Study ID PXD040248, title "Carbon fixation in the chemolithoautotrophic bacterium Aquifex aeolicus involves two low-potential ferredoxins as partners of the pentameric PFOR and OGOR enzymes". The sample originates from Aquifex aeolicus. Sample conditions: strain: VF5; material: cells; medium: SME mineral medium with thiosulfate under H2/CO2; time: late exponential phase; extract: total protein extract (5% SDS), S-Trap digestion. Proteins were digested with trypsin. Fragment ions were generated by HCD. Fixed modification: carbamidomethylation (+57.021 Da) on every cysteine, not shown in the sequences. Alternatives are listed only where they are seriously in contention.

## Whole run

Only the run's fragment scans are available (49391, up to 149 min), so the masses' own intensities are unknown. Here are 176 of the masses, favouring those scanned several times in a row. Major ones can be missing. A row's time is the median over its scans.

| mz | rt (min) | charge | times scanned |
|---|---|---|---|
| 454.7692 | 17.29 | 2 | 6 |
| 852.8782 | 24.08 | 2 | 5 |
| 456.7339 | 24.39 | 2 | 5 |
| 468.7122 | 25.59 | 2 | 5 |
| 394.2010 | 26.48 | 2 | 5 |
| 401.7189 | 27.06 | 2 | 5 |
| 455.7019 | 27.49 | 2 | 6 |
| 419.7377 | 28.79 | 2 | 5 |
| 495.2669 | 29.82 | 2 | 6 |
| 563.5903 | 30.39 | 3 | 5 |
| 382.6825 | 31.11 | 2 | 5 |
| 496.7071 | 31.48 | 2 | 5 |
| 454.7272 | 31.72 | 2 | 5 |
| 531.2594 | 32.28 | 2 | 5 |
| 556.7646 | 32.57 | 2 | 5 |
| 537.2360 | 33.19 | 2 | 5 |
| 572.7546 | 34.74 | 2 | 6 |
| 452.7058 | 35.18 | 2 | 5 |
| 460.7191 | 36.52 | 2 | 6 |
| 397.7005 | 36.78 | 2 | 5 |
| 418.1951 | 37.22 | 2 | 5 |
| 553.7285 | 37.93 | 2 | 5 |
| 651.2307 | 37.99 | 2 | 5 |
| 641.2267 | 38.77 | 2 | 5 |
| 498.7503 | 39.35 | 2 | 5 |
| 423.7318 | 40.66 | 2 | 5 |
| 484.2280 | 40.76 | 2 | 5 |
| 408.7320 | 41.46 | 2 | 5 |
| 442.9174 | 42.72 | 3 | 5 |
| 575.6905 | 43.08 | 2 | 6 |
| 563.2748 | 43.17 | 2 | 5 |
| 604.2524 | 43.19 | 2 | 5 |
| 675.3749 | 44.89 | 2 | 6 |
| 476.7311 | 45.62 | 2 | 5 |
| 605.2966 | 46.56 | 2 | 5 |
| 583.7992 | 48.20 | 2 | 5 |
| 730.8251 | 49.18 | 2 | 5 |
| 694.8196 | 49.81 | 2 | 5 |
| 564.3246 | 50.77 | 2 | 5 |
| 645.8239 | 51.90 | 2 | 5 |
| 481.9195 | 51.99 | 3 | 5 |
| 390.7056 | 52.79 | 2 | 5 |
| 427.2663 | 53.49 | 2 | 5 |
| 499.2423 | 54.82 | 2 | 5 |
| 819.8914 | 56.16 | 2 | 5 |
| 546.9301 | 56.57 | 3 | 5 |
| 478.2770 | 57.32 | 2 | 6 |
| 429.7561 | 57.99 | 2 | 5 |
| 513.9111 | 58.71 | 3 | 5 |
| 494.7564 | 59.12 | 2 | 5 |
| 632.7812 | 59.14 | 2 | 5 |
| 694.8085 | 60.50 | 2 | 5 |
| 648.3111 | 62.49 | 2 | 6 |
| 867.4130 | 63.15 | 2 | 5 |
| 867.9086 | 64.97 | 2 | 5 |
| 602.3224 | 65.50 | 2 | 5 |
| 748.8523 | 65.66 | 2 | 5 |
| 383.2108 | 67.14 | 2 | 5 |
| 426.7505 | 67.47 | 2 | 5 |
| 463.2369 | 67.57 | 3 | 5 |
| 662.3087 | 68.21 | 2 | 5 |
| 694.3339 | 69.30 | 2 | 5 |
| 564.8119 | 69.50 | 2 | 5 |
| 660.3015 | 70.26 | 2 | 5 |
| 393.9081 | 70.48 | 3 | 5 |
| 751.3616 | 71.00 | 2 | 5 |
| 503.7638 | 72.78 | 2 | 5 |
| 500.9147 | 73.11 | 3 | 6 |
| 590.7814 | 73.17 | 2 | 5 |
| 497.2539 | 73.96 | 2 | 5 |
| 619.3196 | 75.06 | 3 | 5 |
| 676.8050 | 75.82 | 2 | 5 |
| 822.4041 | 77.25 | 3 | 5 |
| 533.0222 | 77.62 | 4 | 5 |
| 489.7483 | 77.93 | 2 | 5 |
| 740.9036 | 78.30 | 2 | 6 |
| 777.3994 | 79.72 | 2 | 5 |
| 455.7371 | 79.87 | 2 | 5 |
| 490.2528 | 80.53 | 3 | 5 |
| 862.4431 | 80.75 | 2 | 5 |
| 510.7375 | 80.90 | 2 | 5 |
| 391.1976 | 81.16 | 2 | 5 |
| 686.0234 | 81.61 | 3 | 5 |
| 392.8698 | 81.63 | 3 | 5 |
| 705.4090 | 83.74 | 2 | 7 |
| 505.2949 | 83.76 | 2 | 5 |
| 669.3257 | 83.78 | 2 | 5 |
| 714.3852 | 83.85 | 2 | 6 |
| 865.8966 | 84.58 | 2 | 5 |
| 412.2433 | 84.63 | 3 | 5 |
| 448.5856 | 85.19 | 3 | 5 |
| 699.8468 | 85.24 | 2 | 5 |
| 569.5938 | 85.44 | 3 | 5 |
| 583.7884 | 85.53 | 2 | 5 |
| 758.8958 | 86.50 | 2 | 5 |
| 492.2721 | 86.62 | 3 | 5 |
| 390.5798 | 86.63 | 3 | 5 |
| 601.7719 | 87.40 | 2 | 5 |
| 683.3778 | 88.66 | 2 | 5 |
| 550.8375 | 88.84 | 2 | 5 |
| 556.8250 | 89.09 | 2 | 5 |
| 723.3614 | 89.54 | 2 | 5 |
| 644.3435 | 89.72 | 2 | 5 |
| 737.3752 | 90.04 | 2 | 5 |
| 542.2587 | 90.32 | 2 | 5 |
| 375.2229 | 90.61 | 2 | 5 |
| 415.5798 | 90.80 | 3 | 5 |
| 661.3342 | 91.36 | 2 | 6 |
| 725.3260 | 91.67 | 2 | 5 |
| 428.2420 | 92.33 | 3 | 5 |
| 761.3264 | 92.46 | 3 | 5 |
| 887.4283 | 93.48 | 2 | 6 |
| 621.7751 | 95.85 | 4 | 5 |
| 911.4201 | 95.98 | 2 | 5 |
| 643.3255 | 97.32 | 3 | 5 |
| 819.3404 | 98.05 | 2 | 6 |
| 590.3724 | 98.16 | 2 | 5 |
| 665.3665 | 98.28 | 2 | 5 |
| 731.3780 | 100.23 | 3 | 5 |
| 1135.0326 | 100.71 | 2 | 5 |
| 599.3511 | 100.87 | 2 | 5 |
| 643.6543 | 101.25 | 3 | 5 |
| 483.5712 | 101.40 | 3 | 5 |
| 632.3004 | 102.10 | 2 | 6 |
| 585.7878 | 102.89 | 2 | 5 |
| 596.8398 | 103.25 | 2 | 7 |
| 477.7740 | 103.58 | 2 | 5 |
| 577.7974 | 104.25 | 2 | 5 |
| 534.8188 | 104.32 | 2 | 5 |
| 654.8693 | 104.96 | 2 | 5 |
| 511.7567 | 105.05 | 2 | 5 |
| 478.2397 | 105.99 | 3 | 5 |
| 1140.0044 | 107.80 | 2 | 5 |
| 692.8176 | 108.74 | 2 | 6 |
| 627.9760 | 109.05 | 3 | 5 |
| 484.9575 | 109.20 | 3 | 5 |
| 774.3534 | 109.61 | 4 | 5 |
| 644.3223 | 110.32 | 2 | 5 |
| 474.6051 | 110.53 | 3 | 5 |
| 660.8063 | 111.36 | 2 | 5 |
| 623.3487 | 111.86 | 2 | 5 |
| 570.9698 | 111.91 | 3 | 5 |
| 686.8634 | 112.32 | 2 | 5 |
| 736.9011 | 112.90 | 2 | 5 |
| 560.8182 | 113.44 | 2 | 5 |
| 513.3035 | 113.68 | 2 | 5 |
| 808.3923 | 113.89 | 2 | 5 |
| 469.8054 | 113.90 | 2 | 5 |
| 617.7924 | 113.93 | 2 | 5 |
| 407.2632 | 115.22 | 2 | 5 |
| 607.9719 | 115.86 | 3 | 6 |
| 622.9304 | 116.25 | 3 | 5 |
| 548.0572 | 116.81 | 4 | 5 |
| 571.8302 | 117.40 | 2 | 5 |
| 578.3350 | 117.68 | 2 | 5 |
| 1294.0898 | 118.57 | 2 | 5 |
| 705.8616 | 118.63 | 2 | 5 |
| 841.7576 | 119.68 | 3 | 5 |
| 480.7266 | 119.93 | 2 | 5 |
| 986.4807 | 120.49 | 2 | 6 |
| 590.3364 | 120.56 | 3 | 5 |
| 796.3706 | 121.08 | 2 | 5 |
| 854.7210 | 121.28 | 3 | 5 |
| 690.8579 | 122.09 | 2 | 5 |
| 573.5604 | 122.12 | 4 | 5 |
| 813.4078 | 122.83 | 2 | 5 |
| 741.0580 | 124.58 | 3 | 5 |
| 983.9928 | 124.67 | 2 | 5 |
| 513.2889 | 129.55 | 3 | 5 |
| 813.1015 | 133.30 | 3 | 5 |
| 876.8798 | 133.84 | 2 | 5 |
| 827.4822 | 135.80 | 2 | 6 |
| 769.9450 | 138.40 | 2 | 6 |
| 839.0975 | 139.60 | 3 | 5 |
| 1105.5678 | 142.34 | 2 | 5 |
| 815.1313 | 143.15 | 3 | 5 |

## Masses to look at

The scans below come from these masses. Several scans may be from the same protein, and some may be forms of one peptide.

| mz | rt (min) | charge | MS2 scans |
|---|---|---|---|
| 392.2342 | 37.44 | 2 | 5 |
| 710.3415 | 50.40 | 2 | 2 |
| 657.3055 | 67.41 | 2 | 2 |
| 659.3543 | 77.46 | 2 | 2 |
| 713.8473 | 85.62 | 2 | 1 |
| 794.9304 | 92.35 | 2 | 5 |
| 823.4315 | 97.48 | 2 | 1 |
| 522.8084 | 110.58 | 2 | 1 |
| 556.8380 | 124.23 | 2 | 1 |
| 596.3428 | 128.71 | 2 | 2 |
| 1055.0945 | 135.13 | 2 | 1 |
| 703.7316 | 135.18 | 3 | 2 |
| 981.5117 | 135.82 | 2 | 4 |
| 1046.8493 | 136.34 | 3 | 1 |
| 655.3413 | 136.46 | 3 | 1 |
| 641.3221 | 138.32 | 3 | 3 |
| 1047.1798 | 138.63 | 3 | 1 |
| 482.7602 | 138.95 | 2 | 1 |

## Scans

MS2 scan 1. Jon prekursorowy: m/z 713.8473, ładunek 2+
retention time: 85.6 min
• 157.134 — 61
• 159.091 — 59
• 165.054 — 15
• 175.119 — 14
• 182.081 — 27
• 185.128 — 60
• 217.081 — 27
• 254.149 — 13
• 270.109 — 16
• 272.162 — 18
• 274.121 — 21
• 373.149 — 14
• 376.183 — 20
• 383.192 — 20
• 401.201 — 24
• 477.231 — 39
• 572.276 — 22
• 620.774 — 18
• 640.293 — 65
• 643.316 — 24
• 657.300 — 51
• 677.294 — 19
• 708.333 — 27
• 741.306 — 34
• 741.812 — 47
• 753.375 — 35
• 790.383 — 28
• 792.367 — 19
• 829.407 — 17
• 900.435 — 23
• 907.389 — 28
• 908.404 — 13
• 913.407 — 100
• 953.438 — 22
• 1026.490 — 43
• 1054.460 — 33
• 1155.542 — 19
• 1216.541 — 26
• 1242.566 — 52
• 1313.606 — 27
Best candidate: IASEICIYTNDK
Reliability: very strong, 99%
Close rivals: none
Annotation: a2 at 157.13, b2 at 185.13, internal SE at 217.08, b3-H2O at 254.15, b3 at 272.16, internal IC at 274.12, y3 at 376.18, b4-H2O at 383.19, b4 at 401.20, y4 at 477.23, y5 at 640.29, y11^2 at 657.30, y6 at 753.38, y7 at 913.41, y8 at 1026.49, y9 at 1155.54, y10 at 1242.57, y11 at 1313.61

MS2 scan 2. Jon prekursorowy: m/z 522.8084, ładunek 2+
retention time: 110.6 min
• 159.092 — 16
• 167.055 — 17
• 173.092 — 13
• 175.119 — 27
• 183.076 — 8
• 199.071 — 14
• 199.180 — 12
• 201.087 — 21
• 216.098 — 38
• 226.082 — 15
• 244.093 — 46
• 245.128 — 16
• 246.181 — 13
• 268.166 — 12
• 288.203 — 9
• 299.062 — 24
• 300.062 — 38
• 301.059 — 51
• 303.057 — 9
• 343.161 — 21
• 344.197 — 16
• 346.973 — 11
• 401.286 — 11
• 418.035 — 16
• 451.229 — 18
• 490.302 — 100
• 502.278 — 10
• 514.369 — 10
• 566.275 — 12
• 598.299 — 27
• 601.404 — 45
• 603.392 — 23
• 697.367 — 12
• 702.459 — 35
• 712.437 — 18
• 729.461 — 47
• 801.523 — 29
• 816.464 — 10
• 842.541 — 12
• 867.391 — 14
Best candidate: NEVVIPFVK
Reliability: very strong, 99%
Close rivals: none
Annotation: a2 at 216.10, b2-H2O at 226.08, b2 at 244.09, y2 at 246.18, b3 at 343.16, internal PFV at 344.20, y4 at 490.30, y5 at 603.39, y6 at 702.46, y7 at 801.52

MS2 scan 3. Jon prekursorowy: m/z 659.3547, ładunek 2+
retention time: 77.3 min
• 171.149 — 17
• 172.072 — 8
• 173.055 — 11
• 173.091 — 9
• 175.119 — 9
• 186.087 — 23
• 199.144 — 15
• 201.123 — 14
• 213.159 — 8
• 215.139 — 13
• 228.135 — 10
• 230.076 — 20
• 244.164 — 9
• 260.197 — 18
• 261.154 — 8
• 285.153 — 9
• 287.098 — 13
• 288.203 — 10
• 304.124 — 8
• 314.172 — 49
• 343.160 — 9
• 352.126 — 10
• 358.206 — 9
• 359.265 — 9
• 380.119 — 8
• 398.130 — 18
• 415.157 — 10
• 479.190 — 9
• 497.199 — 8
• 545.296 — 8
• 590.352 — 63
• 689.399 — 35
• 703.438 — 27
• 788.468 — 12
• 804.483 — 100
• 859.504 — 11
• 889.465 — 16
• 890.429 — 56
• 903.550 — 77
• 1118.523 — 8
Best candidate: GGDGQVTLGSSVIK
Reliability: very strong, 99%
Close rivals: none
Annotation: internal GD at 173.06, internal GQ at 186.09, internal VT at 201.12, internal VI at 213.16, internal TL at 215.14, internal QV at 228.14, b3 at 230.08, y2 at 260.20, b4 at 287.10, y3 at 359.27, b5-NH3 at 398.13, b5 at 415.16, b6-NH3 at 497.20, y6 at 590.35, y7 at 703.44, y8 at 804.48, y9 at 903.55

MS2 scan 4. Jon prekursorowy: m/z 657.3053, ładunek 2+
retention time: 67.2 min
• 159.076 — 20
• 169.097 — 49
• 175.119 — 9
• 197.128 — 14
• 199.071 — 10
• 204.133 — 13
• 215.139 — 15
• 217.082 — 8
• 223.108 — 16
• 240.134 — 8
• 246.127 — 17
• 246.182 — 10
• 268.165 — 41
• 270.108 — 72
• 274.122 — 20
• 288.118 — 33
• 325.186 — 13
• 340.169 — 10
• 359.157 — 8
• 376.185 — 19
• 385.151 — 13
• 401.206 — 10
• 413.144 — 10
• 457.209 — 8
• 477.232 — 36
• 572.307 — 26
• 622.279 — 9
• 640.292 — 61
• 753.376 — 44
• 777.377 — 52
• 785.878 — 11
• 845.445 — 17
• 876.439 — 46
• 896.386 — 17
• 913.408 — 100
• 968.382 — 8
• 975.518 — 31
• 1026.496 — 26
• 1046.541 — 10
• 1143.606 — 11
Against scan 1, this peptide measures about 113.08 Da lighter. Recurring here: that scan's y3, y4, y5, y6, y7 and y8. Moved by the same mass: scan 1's b3 to 159.08 (b2 here), b4 to 288.12 (b3 here).
Best candidate: ASEICIYTNDK
Reliability: very strong, 99%
Close rivals: none
Annotation: b2 at 159.08, internal SE-H2O at 199.07, internal SE at 217.08, internal IC-CO at 246.13, b3-H2O at 270.11, internal IC at 274.12, b3 at 288.12, y3-NH3 at 359.16, y3 at 376.19, b4 at 401.21, y7^2 at 457.21, y4 at 477.23, y5-H2O at 622.28, y5 at 640.29, y6 at 753.38, y7-NH3 at 896.39, y7 at 913.41, y8 at 1026.50

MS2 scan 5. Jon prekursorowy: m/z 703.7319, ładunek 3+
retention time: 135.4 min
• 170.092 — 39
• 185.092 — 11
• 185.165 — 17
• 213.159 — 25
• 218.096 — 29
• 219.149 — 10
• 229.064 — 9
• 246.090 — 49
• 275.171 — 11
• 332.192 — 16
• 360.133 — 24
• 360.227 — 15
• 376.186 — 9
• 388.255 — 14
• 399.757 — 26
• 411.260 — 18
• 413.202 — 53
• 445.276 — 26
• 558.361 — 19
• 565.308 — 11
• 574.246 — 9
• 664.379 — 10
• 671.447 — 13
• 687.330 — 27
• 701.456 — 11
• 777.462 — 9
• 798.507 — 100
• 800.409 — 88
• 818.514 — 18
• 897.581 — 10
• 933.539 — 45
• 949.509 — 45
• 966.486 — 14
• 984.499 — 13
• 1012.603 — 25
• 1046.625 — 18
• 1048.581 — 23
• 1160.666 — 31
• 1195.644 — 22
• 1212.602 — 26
Best candidate: KDNTDLLPSIDVPTLVIAGK
Reliability: very strong, 99%
Close rivals: none
Annotation: internal PS at 185.09, internal LV-CO at 185.17, internal LV at 213.16, y3 at 275.17, y4 at 388.26, y8^2 at 399.76, internal LLPS at 411.26, internal PSID at 413.20, b5 at 574.25, b6 at 687.33, y7 at 701.46, y8 at 798.51, b7 at 800.41, y9 at 897.58, y18^2 at 933.54, b9-H2O at 966.49, b9 at 984.50, y10 at 1012.60, b11 at 1212.60

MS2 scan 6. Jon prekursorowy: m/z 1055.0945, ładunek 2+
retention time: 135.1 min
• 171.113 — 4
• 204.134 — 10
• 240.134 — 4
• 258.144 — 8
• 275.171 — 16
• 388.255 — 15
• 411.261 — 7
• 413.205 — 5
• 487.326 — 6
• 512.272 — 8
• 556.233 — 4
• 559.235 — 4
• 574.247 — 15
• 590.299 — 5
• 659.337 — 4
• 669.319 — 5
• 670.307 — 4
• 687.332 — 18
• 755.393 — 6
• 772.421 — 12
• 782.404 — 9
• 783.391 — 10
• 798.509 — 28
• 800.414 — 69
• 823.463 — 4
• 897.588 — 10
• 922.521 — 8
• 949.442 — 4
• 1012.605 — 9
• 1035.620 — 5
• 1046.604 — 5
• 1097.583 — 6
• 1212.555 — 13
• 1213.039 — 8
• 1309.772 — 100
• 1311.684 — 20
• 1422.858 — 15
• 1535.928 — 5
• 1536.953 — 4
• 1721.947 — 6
The same neutral mass as scan 5, in a different charge state and at about the same time. Shared peaks include that scan's b5, b6, b7, y3, y4, y8 and y10.
Best candidate: KDNTDLLPSIDVPTLVIAGK
Reliability: very strong, 99%
Close rivals: none
Annotation: y2 at 204.13, y3-NH3 at 258.14, y3 at 275.17, y4 at 388.26, internal LLPS at 411.26, internal PSID at 413.21, y5 at 487.33, internal PSIDV at 512.27, b5-H2O at 556.23, b5 at 574.25, a6 at 659.34, b6-H2O at 669.32, b6-NH3 at 670.31, b6 at 687.33, b14^2 at 755.39, a7 at 772.42, b7-H2O at 782.40, b7-NH3 at 783.39, y8 at 798.51, b7 at 800.41, y10 at 1012.61, b10 at 1097.58, y13 at 1309.77, b12 at 1311.68, y14 at 1422.86, y15 at 1535.93, b16 at 1721.95

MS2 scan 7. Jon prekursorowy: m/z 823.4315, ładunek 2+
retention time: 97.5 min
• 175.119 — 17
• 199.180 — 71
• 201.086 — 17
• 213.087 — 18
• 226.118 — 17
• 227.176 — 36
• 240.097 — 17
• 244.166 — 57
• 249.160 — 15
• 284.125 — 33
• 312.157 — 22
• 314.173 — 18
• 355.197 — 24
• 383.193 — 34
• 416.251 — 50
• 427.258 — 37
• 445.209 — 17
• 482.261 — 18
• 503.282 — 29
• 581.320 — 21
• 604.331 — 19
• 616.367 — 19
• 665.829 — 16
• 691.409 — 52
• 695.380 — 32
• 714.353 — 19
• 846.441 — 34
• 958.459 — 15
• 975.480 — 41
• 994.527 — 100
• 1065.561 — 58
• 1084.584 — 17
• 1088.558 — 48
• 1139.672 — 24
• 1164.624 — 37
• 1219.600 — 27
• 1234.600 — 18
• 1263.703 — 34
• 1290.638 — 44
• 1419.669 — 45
Best candidate: LIEAMLENQTSPATK
Reliability: strong, 90%
Close rivals: none
Annotation: a2 at 199.18, b2 at 227.18, internal IEA at 314.17, y4 at 416.25, b4 at 427.26, internal IEAM at 445.21, y5 at 503.28, y6 at 604.33, y9 at 975.48, y10 at 1088.56, y11 at 1219.60, y12 at 1290.64, y13 at 1419.67

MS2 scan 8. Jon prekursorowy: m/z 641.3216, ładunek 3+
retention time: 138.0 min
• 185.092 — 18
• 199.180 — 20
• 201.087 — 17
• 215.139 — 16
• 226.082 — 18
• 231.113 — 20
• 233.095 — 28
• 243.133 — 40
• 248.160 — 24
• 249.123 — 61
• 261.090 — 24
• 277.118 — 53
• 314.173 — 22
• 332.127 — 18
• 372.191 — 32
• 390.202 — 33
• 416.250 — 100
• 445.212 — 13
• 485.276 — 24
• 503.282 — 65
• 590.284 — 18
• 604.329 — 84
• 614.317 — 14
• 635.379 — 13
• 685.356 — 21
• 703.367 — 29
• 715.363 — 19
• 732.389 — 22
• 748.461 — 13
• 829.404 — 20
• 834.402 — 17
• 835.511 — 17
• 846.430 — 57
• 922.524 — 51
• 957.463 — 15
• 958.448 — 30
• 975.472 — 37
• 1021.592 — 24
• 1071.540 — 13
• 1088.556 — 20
Compared with scan 7, this peptide measures about 276.09 Da heavier. The peaks in common include that scan's y4, y6, y9 and y10. Moved by the same mass: that scan's b2 to 503.28 (b4 here), b4 to 703.37 (b6 here).
Best candidate: EFLIEAMLENQTSPATK
Reliability: very strong, 99%
Close rivals: none
Annotation: internal SP at 185.09, internal EA at 201.09, internal IE-CO at 215.14, internal IE at 243.13, y2 at 248.16, a2 at 249.12, b2 at 277.12, internal IEA at 314.17, internal EAM at 332.13, b3-H2O at 372.19, b3 at 390.20, y4 at 416.25, internal IEAM at 445.21, b4-H2O at 485.28, b4 at 503.28, y6 at 604.33, b5-H2O at 614.32, b6-H2O at 685.36, b6 at 703.37, y7-NH3 at 715.36, y7 at 732.39, y8-NH3 at 829.40, b7 at 834.40, y8 at 846.43, y9-H2O at 957.46, y9-NH3 at 958.45, y9 at 975.47, y10-NH3 at 1071.54, y10 at 1088.56

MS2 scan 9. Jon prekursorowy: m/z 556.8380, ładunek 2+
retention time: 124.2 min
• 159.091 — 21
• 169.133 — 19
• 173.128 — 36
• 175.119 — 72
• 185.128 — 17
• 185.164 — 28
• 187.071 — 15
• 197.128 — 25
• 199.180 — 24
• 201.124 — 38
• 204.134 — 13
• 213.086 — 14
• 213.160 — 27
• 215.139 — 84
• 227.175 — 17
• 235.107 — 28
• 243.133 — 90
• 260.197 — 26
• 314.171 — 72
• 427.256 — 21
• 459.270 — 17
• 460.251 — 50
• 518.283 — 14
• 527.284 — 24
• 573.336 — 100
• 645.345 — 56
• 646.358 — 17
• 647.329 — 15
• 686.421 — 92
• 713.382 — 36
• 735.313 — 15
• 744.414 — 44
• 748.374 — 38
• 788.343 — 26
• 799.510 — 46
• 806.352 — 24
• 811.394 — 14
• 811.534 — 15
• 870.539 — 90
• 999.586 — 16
Best candidate: LEALLLAVDR
Reliability: very strong, 99%
Close rivals: none
Annotation: y1 at 175.12, internal AL at 185.13, internal LL-CO at 199.18, a2 at 215.14, internal LL at 227.18, b2 at 243.13, b3 at 314.17, b4 at 427.26, y4 at 460.25, y5 at 573.34, y6 at 686.42, y7 at 799.51, y8 at 870.54, y9 at 999.59

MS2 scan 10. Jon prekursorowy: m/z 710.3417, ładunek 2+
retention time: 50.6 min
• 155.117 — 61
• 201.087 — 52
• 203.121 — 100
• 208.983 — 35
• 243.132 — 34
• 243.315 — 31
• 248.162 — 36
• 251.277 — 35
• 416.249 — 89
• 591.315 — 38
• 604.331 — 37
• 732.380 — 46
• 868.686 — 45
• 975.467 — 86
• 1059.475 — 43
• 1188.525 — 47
Against scan 7, this peptide measures about 226.18 Da lighter. Shared peaks include that scan's y4, y6 and y9.
Best candidate: EAMLENQTSPATK
Reliability: very strong, 99%
Close rivals: none
Annotation: b2 at 201.09, internal LE at 243.13, y2 at 248.16, y4 at 416.25, y6 at 604.33, y7 at 732.38, y9 at 975.47

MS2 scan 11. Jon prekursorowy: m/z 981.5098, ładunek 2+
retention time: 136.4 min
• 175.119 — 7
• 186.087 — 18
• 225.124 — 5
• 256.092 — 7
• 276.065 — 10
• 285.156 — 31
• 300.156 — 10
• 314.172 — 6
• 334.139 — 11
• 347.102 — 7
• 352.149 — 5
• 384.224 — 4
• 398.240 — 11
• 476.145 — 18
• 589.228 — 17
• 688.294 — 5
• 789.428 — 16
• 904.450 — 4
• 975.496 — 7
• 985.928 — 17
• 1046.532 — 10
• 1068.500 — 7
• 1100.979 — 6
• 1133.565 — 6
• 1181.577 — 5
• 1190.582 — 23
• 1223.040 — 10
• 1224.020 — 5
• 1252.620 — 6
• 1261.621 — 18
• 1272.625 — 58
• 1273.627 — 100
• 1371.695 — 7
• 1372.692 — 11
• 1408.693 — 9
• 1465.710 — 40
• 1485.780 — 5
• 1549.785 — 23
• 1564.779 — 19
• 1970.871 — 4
Best candidate: GQVIVGFAGSAADGLALMER
Reliability: very strong, 99%
Close rivals: none
Annotation: y1 at 175.12, b2 at 186.09, b3 at 285.16, b4 at 398.24, y7 at 789.43, y8 at 904.45, y9 at 975.50, y10 at 1046.53, y11 at 1133.57, y12 at 1190.58, y13 at 1261.62, y14 at 1408.69, y15 at 1465.71, y16 at 1564.78
Likely co-fragmented peptide: DCAELVPEGEEILCGIR, 2+, precursor 980.46. Ions: b2 at 276.07, b3 at 347.10, b4 at 476.15, b5 at 589.23, b6 at 688.29, y11 at 1272.63, y12 at 1371.70

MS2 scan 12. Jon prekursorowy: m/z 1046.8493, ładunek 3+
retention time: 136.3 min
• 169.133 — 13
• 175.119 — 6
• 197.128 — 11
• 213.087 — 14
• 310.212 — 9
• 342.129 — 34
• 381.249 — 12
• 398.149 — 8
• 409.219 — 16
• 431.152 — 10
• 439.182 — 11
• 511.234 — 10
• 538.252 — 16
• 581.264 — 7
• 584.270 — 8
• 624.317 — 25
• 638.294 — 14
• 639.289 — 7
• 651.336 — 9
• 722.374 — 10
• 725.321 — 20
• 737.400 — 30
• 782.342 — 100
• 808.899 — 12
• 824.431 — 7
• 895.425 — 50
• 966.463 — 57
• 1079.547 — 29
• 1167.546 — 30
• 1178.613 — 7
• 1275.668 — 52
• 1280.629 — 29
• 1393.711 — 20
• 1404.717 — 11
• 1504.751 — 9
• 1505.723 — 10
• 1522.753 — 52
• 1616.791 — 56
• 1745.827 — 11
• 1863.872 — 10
Best candidate: EHMLLISGNGDIIEPDEPVLAIGSGGDYAR
Reliability: strong, 95%
Close rivals: none
Annotation: internal PV-CO at 169.13, y1 at 175.12, internal PV at 197.13, internal PD at 213.09, internal PVL at 310.21, internal EPD at 342.13, internal PVLA at 381.25, b3 at 398.15, y3 at 409.22, internal PDEP at 439.18, b4 at 511.23, internal PDEPV at 538.25, y5 at 581.26, b5 at 624.32, y6 at 638.29, internal PDEPVL at 651.34, y7 at 725.32, b6 at 737.40, y8 at 782.34, y16^2 at 808.90, b7 at 824.43, y9 at 895.43, y10 at 966.46, y11 at 1079.55, b11 at 1167.55, y12 at 1178.61, y13 at 1275.67, b12 at 1280.63, b13 at 1393.71, y14 at 1404.72, b14-H2O at 1504.75, b14-NH3 at 1505.72, b14 at 1522.75, y16 at 1616.79, y17 at 1745.83, b17 at 1863.87

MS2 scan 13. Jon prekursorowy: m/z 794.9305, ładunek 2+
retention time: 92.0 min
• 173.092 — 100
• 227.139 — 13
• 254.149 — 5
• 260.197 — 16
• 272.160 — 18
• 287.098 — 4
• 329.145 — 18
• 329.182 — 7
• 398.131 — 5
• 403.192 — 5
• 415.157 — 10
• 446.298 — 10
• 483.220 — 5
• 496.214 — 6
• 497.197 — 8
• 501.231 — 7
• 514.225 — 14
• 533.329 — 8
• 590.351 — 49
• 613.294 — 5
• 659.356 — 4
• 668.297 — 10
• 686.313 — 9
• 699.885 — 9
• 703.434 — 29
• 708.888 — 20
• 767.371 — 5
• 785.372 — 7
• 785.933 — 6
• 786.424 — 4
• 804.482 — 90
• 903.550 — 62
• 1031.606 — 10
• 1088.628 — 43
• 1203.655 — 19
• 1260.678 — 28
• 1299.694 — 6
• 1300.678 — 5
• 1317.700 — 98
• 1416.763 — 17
Compared with scan 3, the neutral mass is about 271.15 Da heavier. The peaks in common include that scan's y2, y6, y7, y8 and y9. Shifted by that mass: scan 3's b3 to 501.23 (b6 here), b5 to 686.31 (b8 here).
Best candidate: TAVGGDGQVTLGSSVIK
Reliability: very strong, 99%
Close rivals: none
Annotation: b2 at 173.09, b3-H2O at 254.15, y2 at 260.20, b3 at 272.16, internal GGDG at 287.10, internal VGGD at 329.15, b4 at 329.18, y4 at 446.30, b6-H2O at 483.22, b6 at 501.23, y5 at 533.33, y6 at 590.35, y14^2 at 659.36, b8-H2O at 668.30, b8 at 686.31, y15-H2O^2 at 699.89, y7 at 703.43, y15^2 at 708.89, b9-H2O at 767.37, b9 at 785.37, precursor-NH3^2 at 786.42, y8 at 804.48, y9 at 903.55, y10 at 1031.61, y11 at 1088.63, y12 at 1203.66, y13 at 1260.68, y14-H2O at 1299.69, y14-NH3 at 1300.68, y14 at 1317.70, y15 at 1416.76

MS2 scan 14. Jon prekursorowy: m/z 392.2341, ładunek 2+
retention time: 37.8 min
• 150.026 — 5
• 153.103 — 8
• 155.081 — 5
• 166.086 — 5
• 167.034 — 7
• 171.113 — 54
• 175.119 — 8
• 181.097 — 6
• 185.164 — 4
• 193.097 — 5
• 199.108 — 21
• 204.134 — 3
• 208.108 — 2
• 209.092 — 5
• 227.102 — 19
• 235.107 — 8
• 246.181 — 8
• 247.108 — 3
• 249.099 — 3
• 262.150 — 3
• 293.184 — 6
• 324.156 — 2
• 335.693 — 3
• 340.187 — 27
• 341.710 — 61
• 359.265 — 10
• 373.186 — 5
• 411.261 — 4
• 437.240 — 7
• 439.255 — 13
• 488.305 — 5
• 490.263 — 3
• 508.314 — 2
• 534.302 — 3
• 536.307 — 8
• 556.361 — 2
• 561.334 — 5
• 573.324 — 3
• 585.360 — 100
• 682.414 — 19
Best candidate: TPPEIVK
Reliability: very strong, 98%
Close rivals: none
Annotation: a2 at 171.11, b2-H2O at 181.10, b2 at 199.11, internal PE-H2O at 209.09, internal PE at 227.10, y2 at 246.18, y5^2 at 293.18, internal PPE at 324.16, internal PEI at 340.19, y6^2 at 341.71, y3 at 359.27, internal PPEI at 437.24, internal PEIV at 439.26, y4 at 488.31, internal PPEIV at 536.31, y5 at 585.36, y6 at 682.41

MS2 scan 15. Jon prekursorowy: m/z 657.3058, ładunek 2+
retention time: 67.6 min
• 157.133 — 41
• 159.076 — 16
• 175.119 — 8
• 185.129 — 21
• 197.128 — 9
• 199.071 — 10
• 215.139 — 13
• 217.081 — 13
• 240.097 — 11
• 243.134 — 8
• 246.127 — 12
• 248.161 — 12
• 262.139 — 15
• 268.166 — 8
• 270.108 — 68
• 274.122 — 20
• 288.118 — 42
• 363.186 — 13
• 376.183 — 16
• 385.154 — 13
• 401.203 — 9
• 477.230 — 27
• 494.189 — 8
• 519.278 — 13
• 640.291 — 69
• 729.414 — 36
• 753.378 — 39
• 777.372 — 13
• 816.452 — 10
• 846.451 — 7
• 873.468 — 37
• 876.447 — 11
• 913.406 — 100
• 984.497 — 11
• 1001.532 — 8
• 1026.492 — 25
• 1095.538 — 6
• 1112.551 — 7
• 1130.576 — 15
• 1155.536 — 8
Same precursor as scan 4 and at about the same time. Recurring here: that scan's b3, b4, y3, y4, y5, y6, y7 and y8.
Best candidate: ASEICIYTNDK
Reliability: very strong, 99%
Close rivals: none
Annotation: b2 at 159.08, internal SE-H2O at 199.07, internal EI-CO at 215.14, internal SE at 217.08, internal EI at 243.13, internal IC-CO at 246.13, y2 at 262.14, b3-H2O at 270.11, internal IC at 274.12, b3 at 288.12, y3 at 376.18, b4 at 401.20, y4 at 477.23, internal YTND at 494.19, y5 at 640.29, y6 at 753.38, y7 at 913.41, y8 at 1026.49, y9 at 1155.54

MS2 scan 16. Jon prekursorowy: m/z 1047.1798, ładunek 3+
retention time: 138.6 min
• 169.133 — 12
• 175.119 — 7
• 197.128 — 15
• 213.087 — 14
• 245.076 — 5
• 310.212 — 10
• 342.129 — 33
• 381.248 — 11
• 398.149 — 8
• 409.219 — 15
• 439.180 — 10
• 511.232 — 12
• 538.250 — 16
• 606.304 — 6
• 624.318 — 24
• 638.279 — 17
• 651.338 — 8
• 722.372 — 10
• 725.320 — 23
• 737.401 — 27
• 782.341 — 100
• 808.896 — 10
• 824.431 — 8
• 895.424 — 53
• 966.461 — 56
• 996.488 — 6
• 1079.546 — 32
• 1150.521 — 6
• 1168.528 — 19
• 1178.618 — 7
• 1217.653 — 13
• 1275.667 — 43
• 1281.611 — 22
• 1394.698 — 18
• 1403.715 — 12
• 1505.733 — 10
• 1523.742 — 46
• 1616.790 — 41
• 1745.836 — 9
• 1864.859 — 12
Relative to scan 12, this peptide measures about 0.99 Da heavier. Recurring here: scan 12's y9, y10, y11, y12, y13, y16, y16^2 and y17. Shifted by that mass: scan 12's b11 to 1168.53, b12 to 1281.61, b13 to 1394.70, b14 to 1523.74, b17 to 1864.86.
Best candidate: EHMLLISGN[Deamidated]GDIIEPDEPVLAIGSGGDYAR
Reliability: strong, 95%
Close rivals: none
Annotation: internal PV-CO at 169.13, y1 at 175.12, internal PV at 197.13, internal PD at 213.09, internal DE at 245.08, internal PVL at 310.21, internal EPD at 342.13, internal PVLA at 381.25, b3 at 398.15, y3 at 409.22, internal PDEP at 439.18, b4 at 511.23, internal PDEPV at 538.25, b5-H2O at 606.30, b5 at 624.32, internal PDEPVL at 651.34, y7 at 725.32, b6 at 737.40, y8 at 782.34, y16^2 at 808.90, b7 at 824.43, y9 at 895.42, y10 at 966.46, b9 at 996.49, y11 at 1079.55, b11-H2O at 1150.52, b11 at 1168.53, y12 at 1178.62, y13 at 1275.67, b12 at 1281.61, b13 at 1394.70, y29^2 at 1505.73, b14 at 1523.74, y16 at 1616.79, y17 at 1745.84, b17 at 1864.86

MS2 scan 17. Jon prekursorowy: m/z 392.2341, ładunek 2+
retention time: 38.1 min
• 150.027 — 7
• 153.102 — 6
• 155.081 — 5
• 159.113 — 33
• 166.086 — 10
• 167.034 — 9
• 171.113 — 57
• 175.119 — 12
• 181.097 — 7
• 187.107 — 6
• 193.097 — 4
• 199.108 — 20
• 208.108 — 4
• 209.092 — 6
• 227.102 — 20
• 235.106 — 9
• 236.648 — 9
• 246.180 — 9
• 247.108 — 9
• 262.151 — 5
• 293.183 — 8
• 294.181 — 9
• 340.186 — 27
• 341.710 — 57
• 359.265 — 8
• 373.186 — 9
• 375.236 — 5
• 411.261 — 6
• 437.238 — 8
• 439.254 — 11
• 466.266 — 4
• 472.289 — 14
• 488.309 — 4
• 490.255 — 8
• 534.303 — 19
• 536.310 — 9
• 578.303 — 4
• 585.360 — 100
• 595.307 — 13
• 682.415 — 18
The same precursor as scan 14 and at about the same time. The peaks in common include scan 14's b2, y2, y3, y4, y5, y5^2, y6 and y6^2.
Best candidate: TPPEIVK
Reliability: very strong, 98%
Close rivals: none
Annotation: a2 at 171.11, b2-H2O at 181.10, b2 at 199.11, internal PE-H2O at 209.09, internal PE at 227.10, y2 at 246.18, y5^2 at 293.18, internal PEI at 340.19, y6^2 at 341.71, y3 at 359.27, internal PPEI at 437.24, internal PEIV at 439.25, y4 at 488.31, internal PPEIV at 536.31, y5 at 585.36, y6 at 682.42

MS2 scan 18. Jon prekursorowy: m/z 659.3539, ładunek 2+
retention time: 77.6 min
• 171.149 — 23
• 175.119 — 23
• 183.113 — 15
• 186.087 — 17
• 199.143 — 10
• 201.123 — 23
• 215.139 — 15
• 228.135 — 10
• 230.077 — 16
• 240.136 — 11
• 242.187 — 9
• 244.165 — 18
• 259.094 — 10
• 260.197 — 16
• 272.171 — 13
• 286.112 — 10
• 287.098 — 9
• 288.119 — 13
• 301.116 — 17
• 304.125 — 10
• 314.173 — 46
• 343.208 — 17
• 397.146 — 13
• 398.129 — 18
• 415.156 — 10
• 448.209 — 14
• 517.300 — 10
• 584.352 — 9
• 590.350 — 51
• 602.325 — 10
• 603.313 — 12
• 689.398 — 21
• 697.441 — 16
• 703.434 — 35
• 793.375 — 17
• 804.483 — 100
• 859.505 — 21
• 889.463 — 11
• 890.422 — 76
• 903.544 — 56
Same precursor as scan 3 and at about the same time. Shared peaks include scan 3's b3, b4, b5, y2, y6, y7, y8 and y9.
Best candidate: GGDGQVTLGSSVIK
Reliability: very strong, 99%
Close rivals: none
Annotation: b3 at 230.08, y2-H2O at 242.19, y2 at 260.20, b4 at 287.10, internal DGQ at 301.12, b5-H2O at 397.15, b5-NH3 at 398.13, b5 at 415.16, y6 at 590.35, y7 at 703.43, y8 at 804.48, y9 at 903.54

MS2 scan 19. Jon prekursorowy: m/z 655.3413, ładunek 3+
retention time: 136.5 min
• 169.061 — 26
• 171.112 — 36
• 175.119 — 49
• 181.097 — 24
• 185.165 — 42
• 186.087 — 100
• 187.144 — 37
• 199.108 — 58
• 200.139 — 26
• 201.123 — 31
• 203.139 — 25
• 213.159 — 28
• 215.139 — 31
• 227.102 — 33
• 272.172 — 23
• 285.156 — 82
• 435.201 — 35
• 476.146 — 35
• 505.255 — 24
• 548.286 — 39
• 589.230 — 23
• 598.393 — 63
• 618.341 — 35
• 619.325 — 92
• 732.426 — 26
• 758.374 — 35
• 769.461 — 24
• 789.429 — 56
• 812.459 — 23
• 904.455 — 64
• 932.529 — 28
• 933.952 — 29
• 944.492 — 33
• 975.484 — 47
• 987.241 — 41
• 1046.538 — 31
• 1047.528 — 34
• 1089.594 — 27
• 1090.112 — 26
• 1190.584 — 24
Best candidate: GQVIVGFAGSAADGLALMER via the M+2 peak
Reliability: very strong, 99%
Close rivals: none
Annotation: b2-NH3 at 169.06, internal GL at 171.11, y1 at 175.12, internal VI-CO at 185.17, b2 at 186.09, internal VI at 213.16, b3 at 285.16, y3 at 435.20, y4 at 548.29, y5 at 619.33, y7 at 789.43, y8 at 904.46, y19-NH3^2 at 944.49, y9 at 975.48, y10 at 1046.54, y12 at 1190.58

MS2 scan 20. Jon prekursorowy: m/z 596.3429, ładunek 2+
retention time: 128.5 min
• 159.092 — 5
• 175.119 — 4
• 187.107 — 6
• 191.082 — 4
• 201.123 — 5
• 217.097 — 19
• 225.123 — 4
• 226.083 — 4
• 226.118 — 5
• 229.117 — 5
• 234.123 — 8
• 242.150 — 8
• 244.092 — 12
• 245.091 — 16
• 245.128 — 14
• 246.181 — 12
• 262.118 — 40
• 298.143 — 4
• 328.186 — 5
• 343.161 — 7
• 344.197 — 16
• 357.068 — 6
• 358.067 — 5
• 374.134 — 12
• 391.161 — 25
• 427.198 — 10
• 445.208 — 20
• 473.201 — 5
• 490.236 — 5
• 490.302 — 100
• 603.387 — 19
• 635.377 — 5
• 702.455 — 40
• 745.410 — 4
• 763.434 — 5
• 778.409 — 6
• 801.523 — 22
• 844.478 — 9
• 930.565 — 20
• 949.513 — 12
Relative to scan 2, this peptide measures about 147.07 Da heavier. Shared peaks include that scan's y2, y4, y5, y6 and y7. Moved by the same mass: scan 2's b2 to 391.16 (b3 here).
Best candidate: FNEVVIPFVK
Reliability: very strong, 99%
Close rivals: none
Annotation: internal EV-CO at 201.12, internal NE-H2O at 226.08, internal EV at 229.12, a2 at 234.12, internal NE at 244.09, b2-NH3 at 245.09, internal PF at 245.13, y2 at 246.18, b2 at 262.12, internal EVV at 328.19, internal NEV at 343.16, internal PFV at 344.20, b3-NH3 at 374.13, b3 at 391.16, b4-NH3 at 473.20, y4 at 490.30, y5 at 603.39, y6 at 702.46, y7 at 801.52, y8 at 930.57

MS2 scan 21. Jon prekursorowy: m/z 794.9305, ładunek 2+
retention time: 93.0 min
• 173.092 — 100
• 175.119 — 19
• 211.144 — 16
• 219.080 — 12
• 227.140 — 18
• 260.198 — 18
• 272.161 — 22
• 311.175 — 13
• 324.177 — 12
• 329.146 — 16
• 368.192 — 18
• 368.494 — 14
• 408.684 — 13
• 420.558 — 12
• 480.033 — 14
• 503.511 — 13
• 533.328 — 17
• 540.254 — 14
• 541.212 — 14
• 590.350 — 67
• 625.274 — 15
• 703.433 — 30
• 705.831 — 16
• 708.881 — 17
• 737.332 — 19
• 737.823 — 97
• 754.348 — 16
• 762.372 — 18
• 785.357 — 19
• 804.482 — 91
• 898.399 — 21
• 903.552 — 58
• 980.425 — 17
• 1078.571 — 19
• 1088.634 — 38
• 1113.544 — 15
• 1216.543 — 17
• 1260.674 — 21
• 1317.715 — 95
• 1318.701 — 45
Same precursor as scan 13. Shared peaks include scan 13's y6, y7, y8, y9, y11, y13, y14 and y15^2.
Best candidate: TAVGGDGQVTLGSSVIK
Reliability: very strong, 99%
Close rivals: none
Annotation: b2 at 173.09, y2 at 260.20, b3 at 272.16, b4-H2O at 311.18, internal VGGD at 329.15, b5-H2O at 368.19, y5 at 533.33, y6 at 590.35, y7 at 703.43, y15^2 at 708.88, y8 at 804.48, y9 at 903.55, y11 at 1088.63, y13 at 1260.67, y14 at 1317.72

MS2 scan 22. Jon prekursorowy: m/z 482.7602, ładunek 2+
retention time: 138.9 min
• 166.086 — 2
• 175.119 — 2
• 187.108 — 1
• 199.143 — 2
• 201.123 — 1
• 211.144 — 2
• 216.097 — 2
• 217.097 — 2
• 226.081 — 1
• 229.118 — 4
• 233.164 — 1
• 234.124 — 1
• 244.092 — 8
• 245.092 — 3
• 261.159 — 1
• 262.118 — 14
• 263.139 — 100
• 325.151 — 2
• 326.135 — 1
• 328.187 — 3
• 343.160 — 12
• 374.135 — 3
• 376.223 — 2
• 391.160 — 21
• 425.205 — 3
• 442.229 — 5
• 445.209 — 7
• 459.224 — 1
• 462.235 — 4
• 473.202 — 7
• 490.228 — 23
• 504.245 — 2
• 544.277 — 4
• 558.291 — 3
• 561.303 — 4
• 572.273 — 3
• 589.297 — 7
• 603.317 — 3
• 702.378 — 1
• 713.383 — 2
Relative to scan 20, this peptide measures about 227.17 Da lighter. Recurring here: that scan's b2 and b3. Shifted by that mass: scan 20's y4 to 263.14 (y2 here), y5 to 376.22 (y3 here).
Best candidate: FNEVVIPF
Reliability: very strong, 99%
Close rivals: none
Annotation: y1 at 166.09, internal VV at 199.14, internal EV-CO at 201.12, internal IP at 211.14, internal NE-CO at 216.10, internal NE-H2O at 226.08, internal EV at 229.12, a2 at 234.12, internal NE at 244.09, b2-NH3 at 245.09, b2 at 262.12, y2 at 263.14, internal NEV-H2O at 325.15, internal EVV at 328.19, internal NEV at 343.16, b3-NH3 at 374.14, y3 at 376.22, b3 at 391.16, internal NEVV at 442.23, a4 at 462.24, b4-NH3 at 473.20, b4 at 490.23, a5 at 561.30, b5-NH3 at 572.27, b5 at 589.30, b6 at 702.38

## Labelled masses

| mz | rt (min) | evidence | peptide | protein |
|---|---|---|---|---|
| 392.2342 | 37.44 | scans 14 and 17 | TPPEIVK | AB hydrolase-1 domain-containing protein (O66664) |
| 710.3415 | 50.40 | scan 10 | EAMLENQTSPATK | AB hydrolase-1 domain-containing protein (O66664) |
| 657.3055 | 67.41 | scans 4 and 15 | ASEICIYTNDK | hslV |
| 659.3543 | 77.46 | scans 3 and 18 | GGDGQVTLGSSVIK | hslV |
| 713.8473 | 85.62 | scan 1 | IASEICIYTNDK | hslV |
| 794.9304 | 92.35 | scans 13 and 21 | TAVGGDGQVTLGSSVIK | hslV |
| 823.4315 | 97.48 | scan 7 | LIEAMLENQTSPATK | AB hydrolase-1 domain-containing protein (O66664) |
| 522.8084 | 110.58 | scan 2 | NEVVIPFVK | AB hydrolase-1 domain-containing protein (O66664) |
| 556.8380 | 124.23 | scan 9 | LEALLLAVDR | hslV |
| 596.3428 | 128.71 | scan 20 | FNEVVIPFVK | AB hydrolase-1 domain-containing protein (O66664) |
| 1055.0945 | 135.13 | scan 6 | KDNTDLLPSIDVPTLVIAGK | AB hydrolase-1 domain-containing protein (O66664) |
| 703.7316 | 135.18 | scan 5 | KDNTDLLPSIDVPTLVIAGK | AB hydrolase-1 domain-containing protein (O66664) |
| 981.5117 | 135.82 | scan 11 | GQVIVGFAGSAADGLALMER | hslV |
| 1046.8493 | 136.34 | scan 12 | EHMLLISGNGDIIEPDEPVLAIGSGGDYAR | hslV |
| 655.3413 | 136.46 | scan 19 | GQVIVGFAGSAADGLALMER via the M+2 peak | hslV |
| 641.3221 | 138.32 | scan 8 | EFLIEAMLENQTSPATK | AB hydrolase-1 domain-containing protein (O66664) |
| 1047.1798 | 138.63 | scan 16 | EHMLLISGN[Deamidated]GDIIEPDEPVLAIGSGGDYAR | hslV |
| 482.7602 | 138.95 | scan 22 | FNEVVIPF | AB hydrolase-1 domain-containing protein (O66664) |

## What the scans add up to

- Scans 1, 3, 4, 9, 11, 12, 13, 15, 16, 18, 19 and 21: 7 peptides of ATP-dependent protease subunit HslV (hslV, O67587). These scans cover residues 17-33, 45-64, 96-135 and 159-170 of its 176 residues.
- Scans 2, 5, 6, 7, 8, 10, 14, 17, 20 and 22: 8 peptides of AB hydrolase-1 domain-containing protein (aq_327, O66664). These scans cover residues 133-149, 181-200, 206-212 and 241-250 of its 256 residues.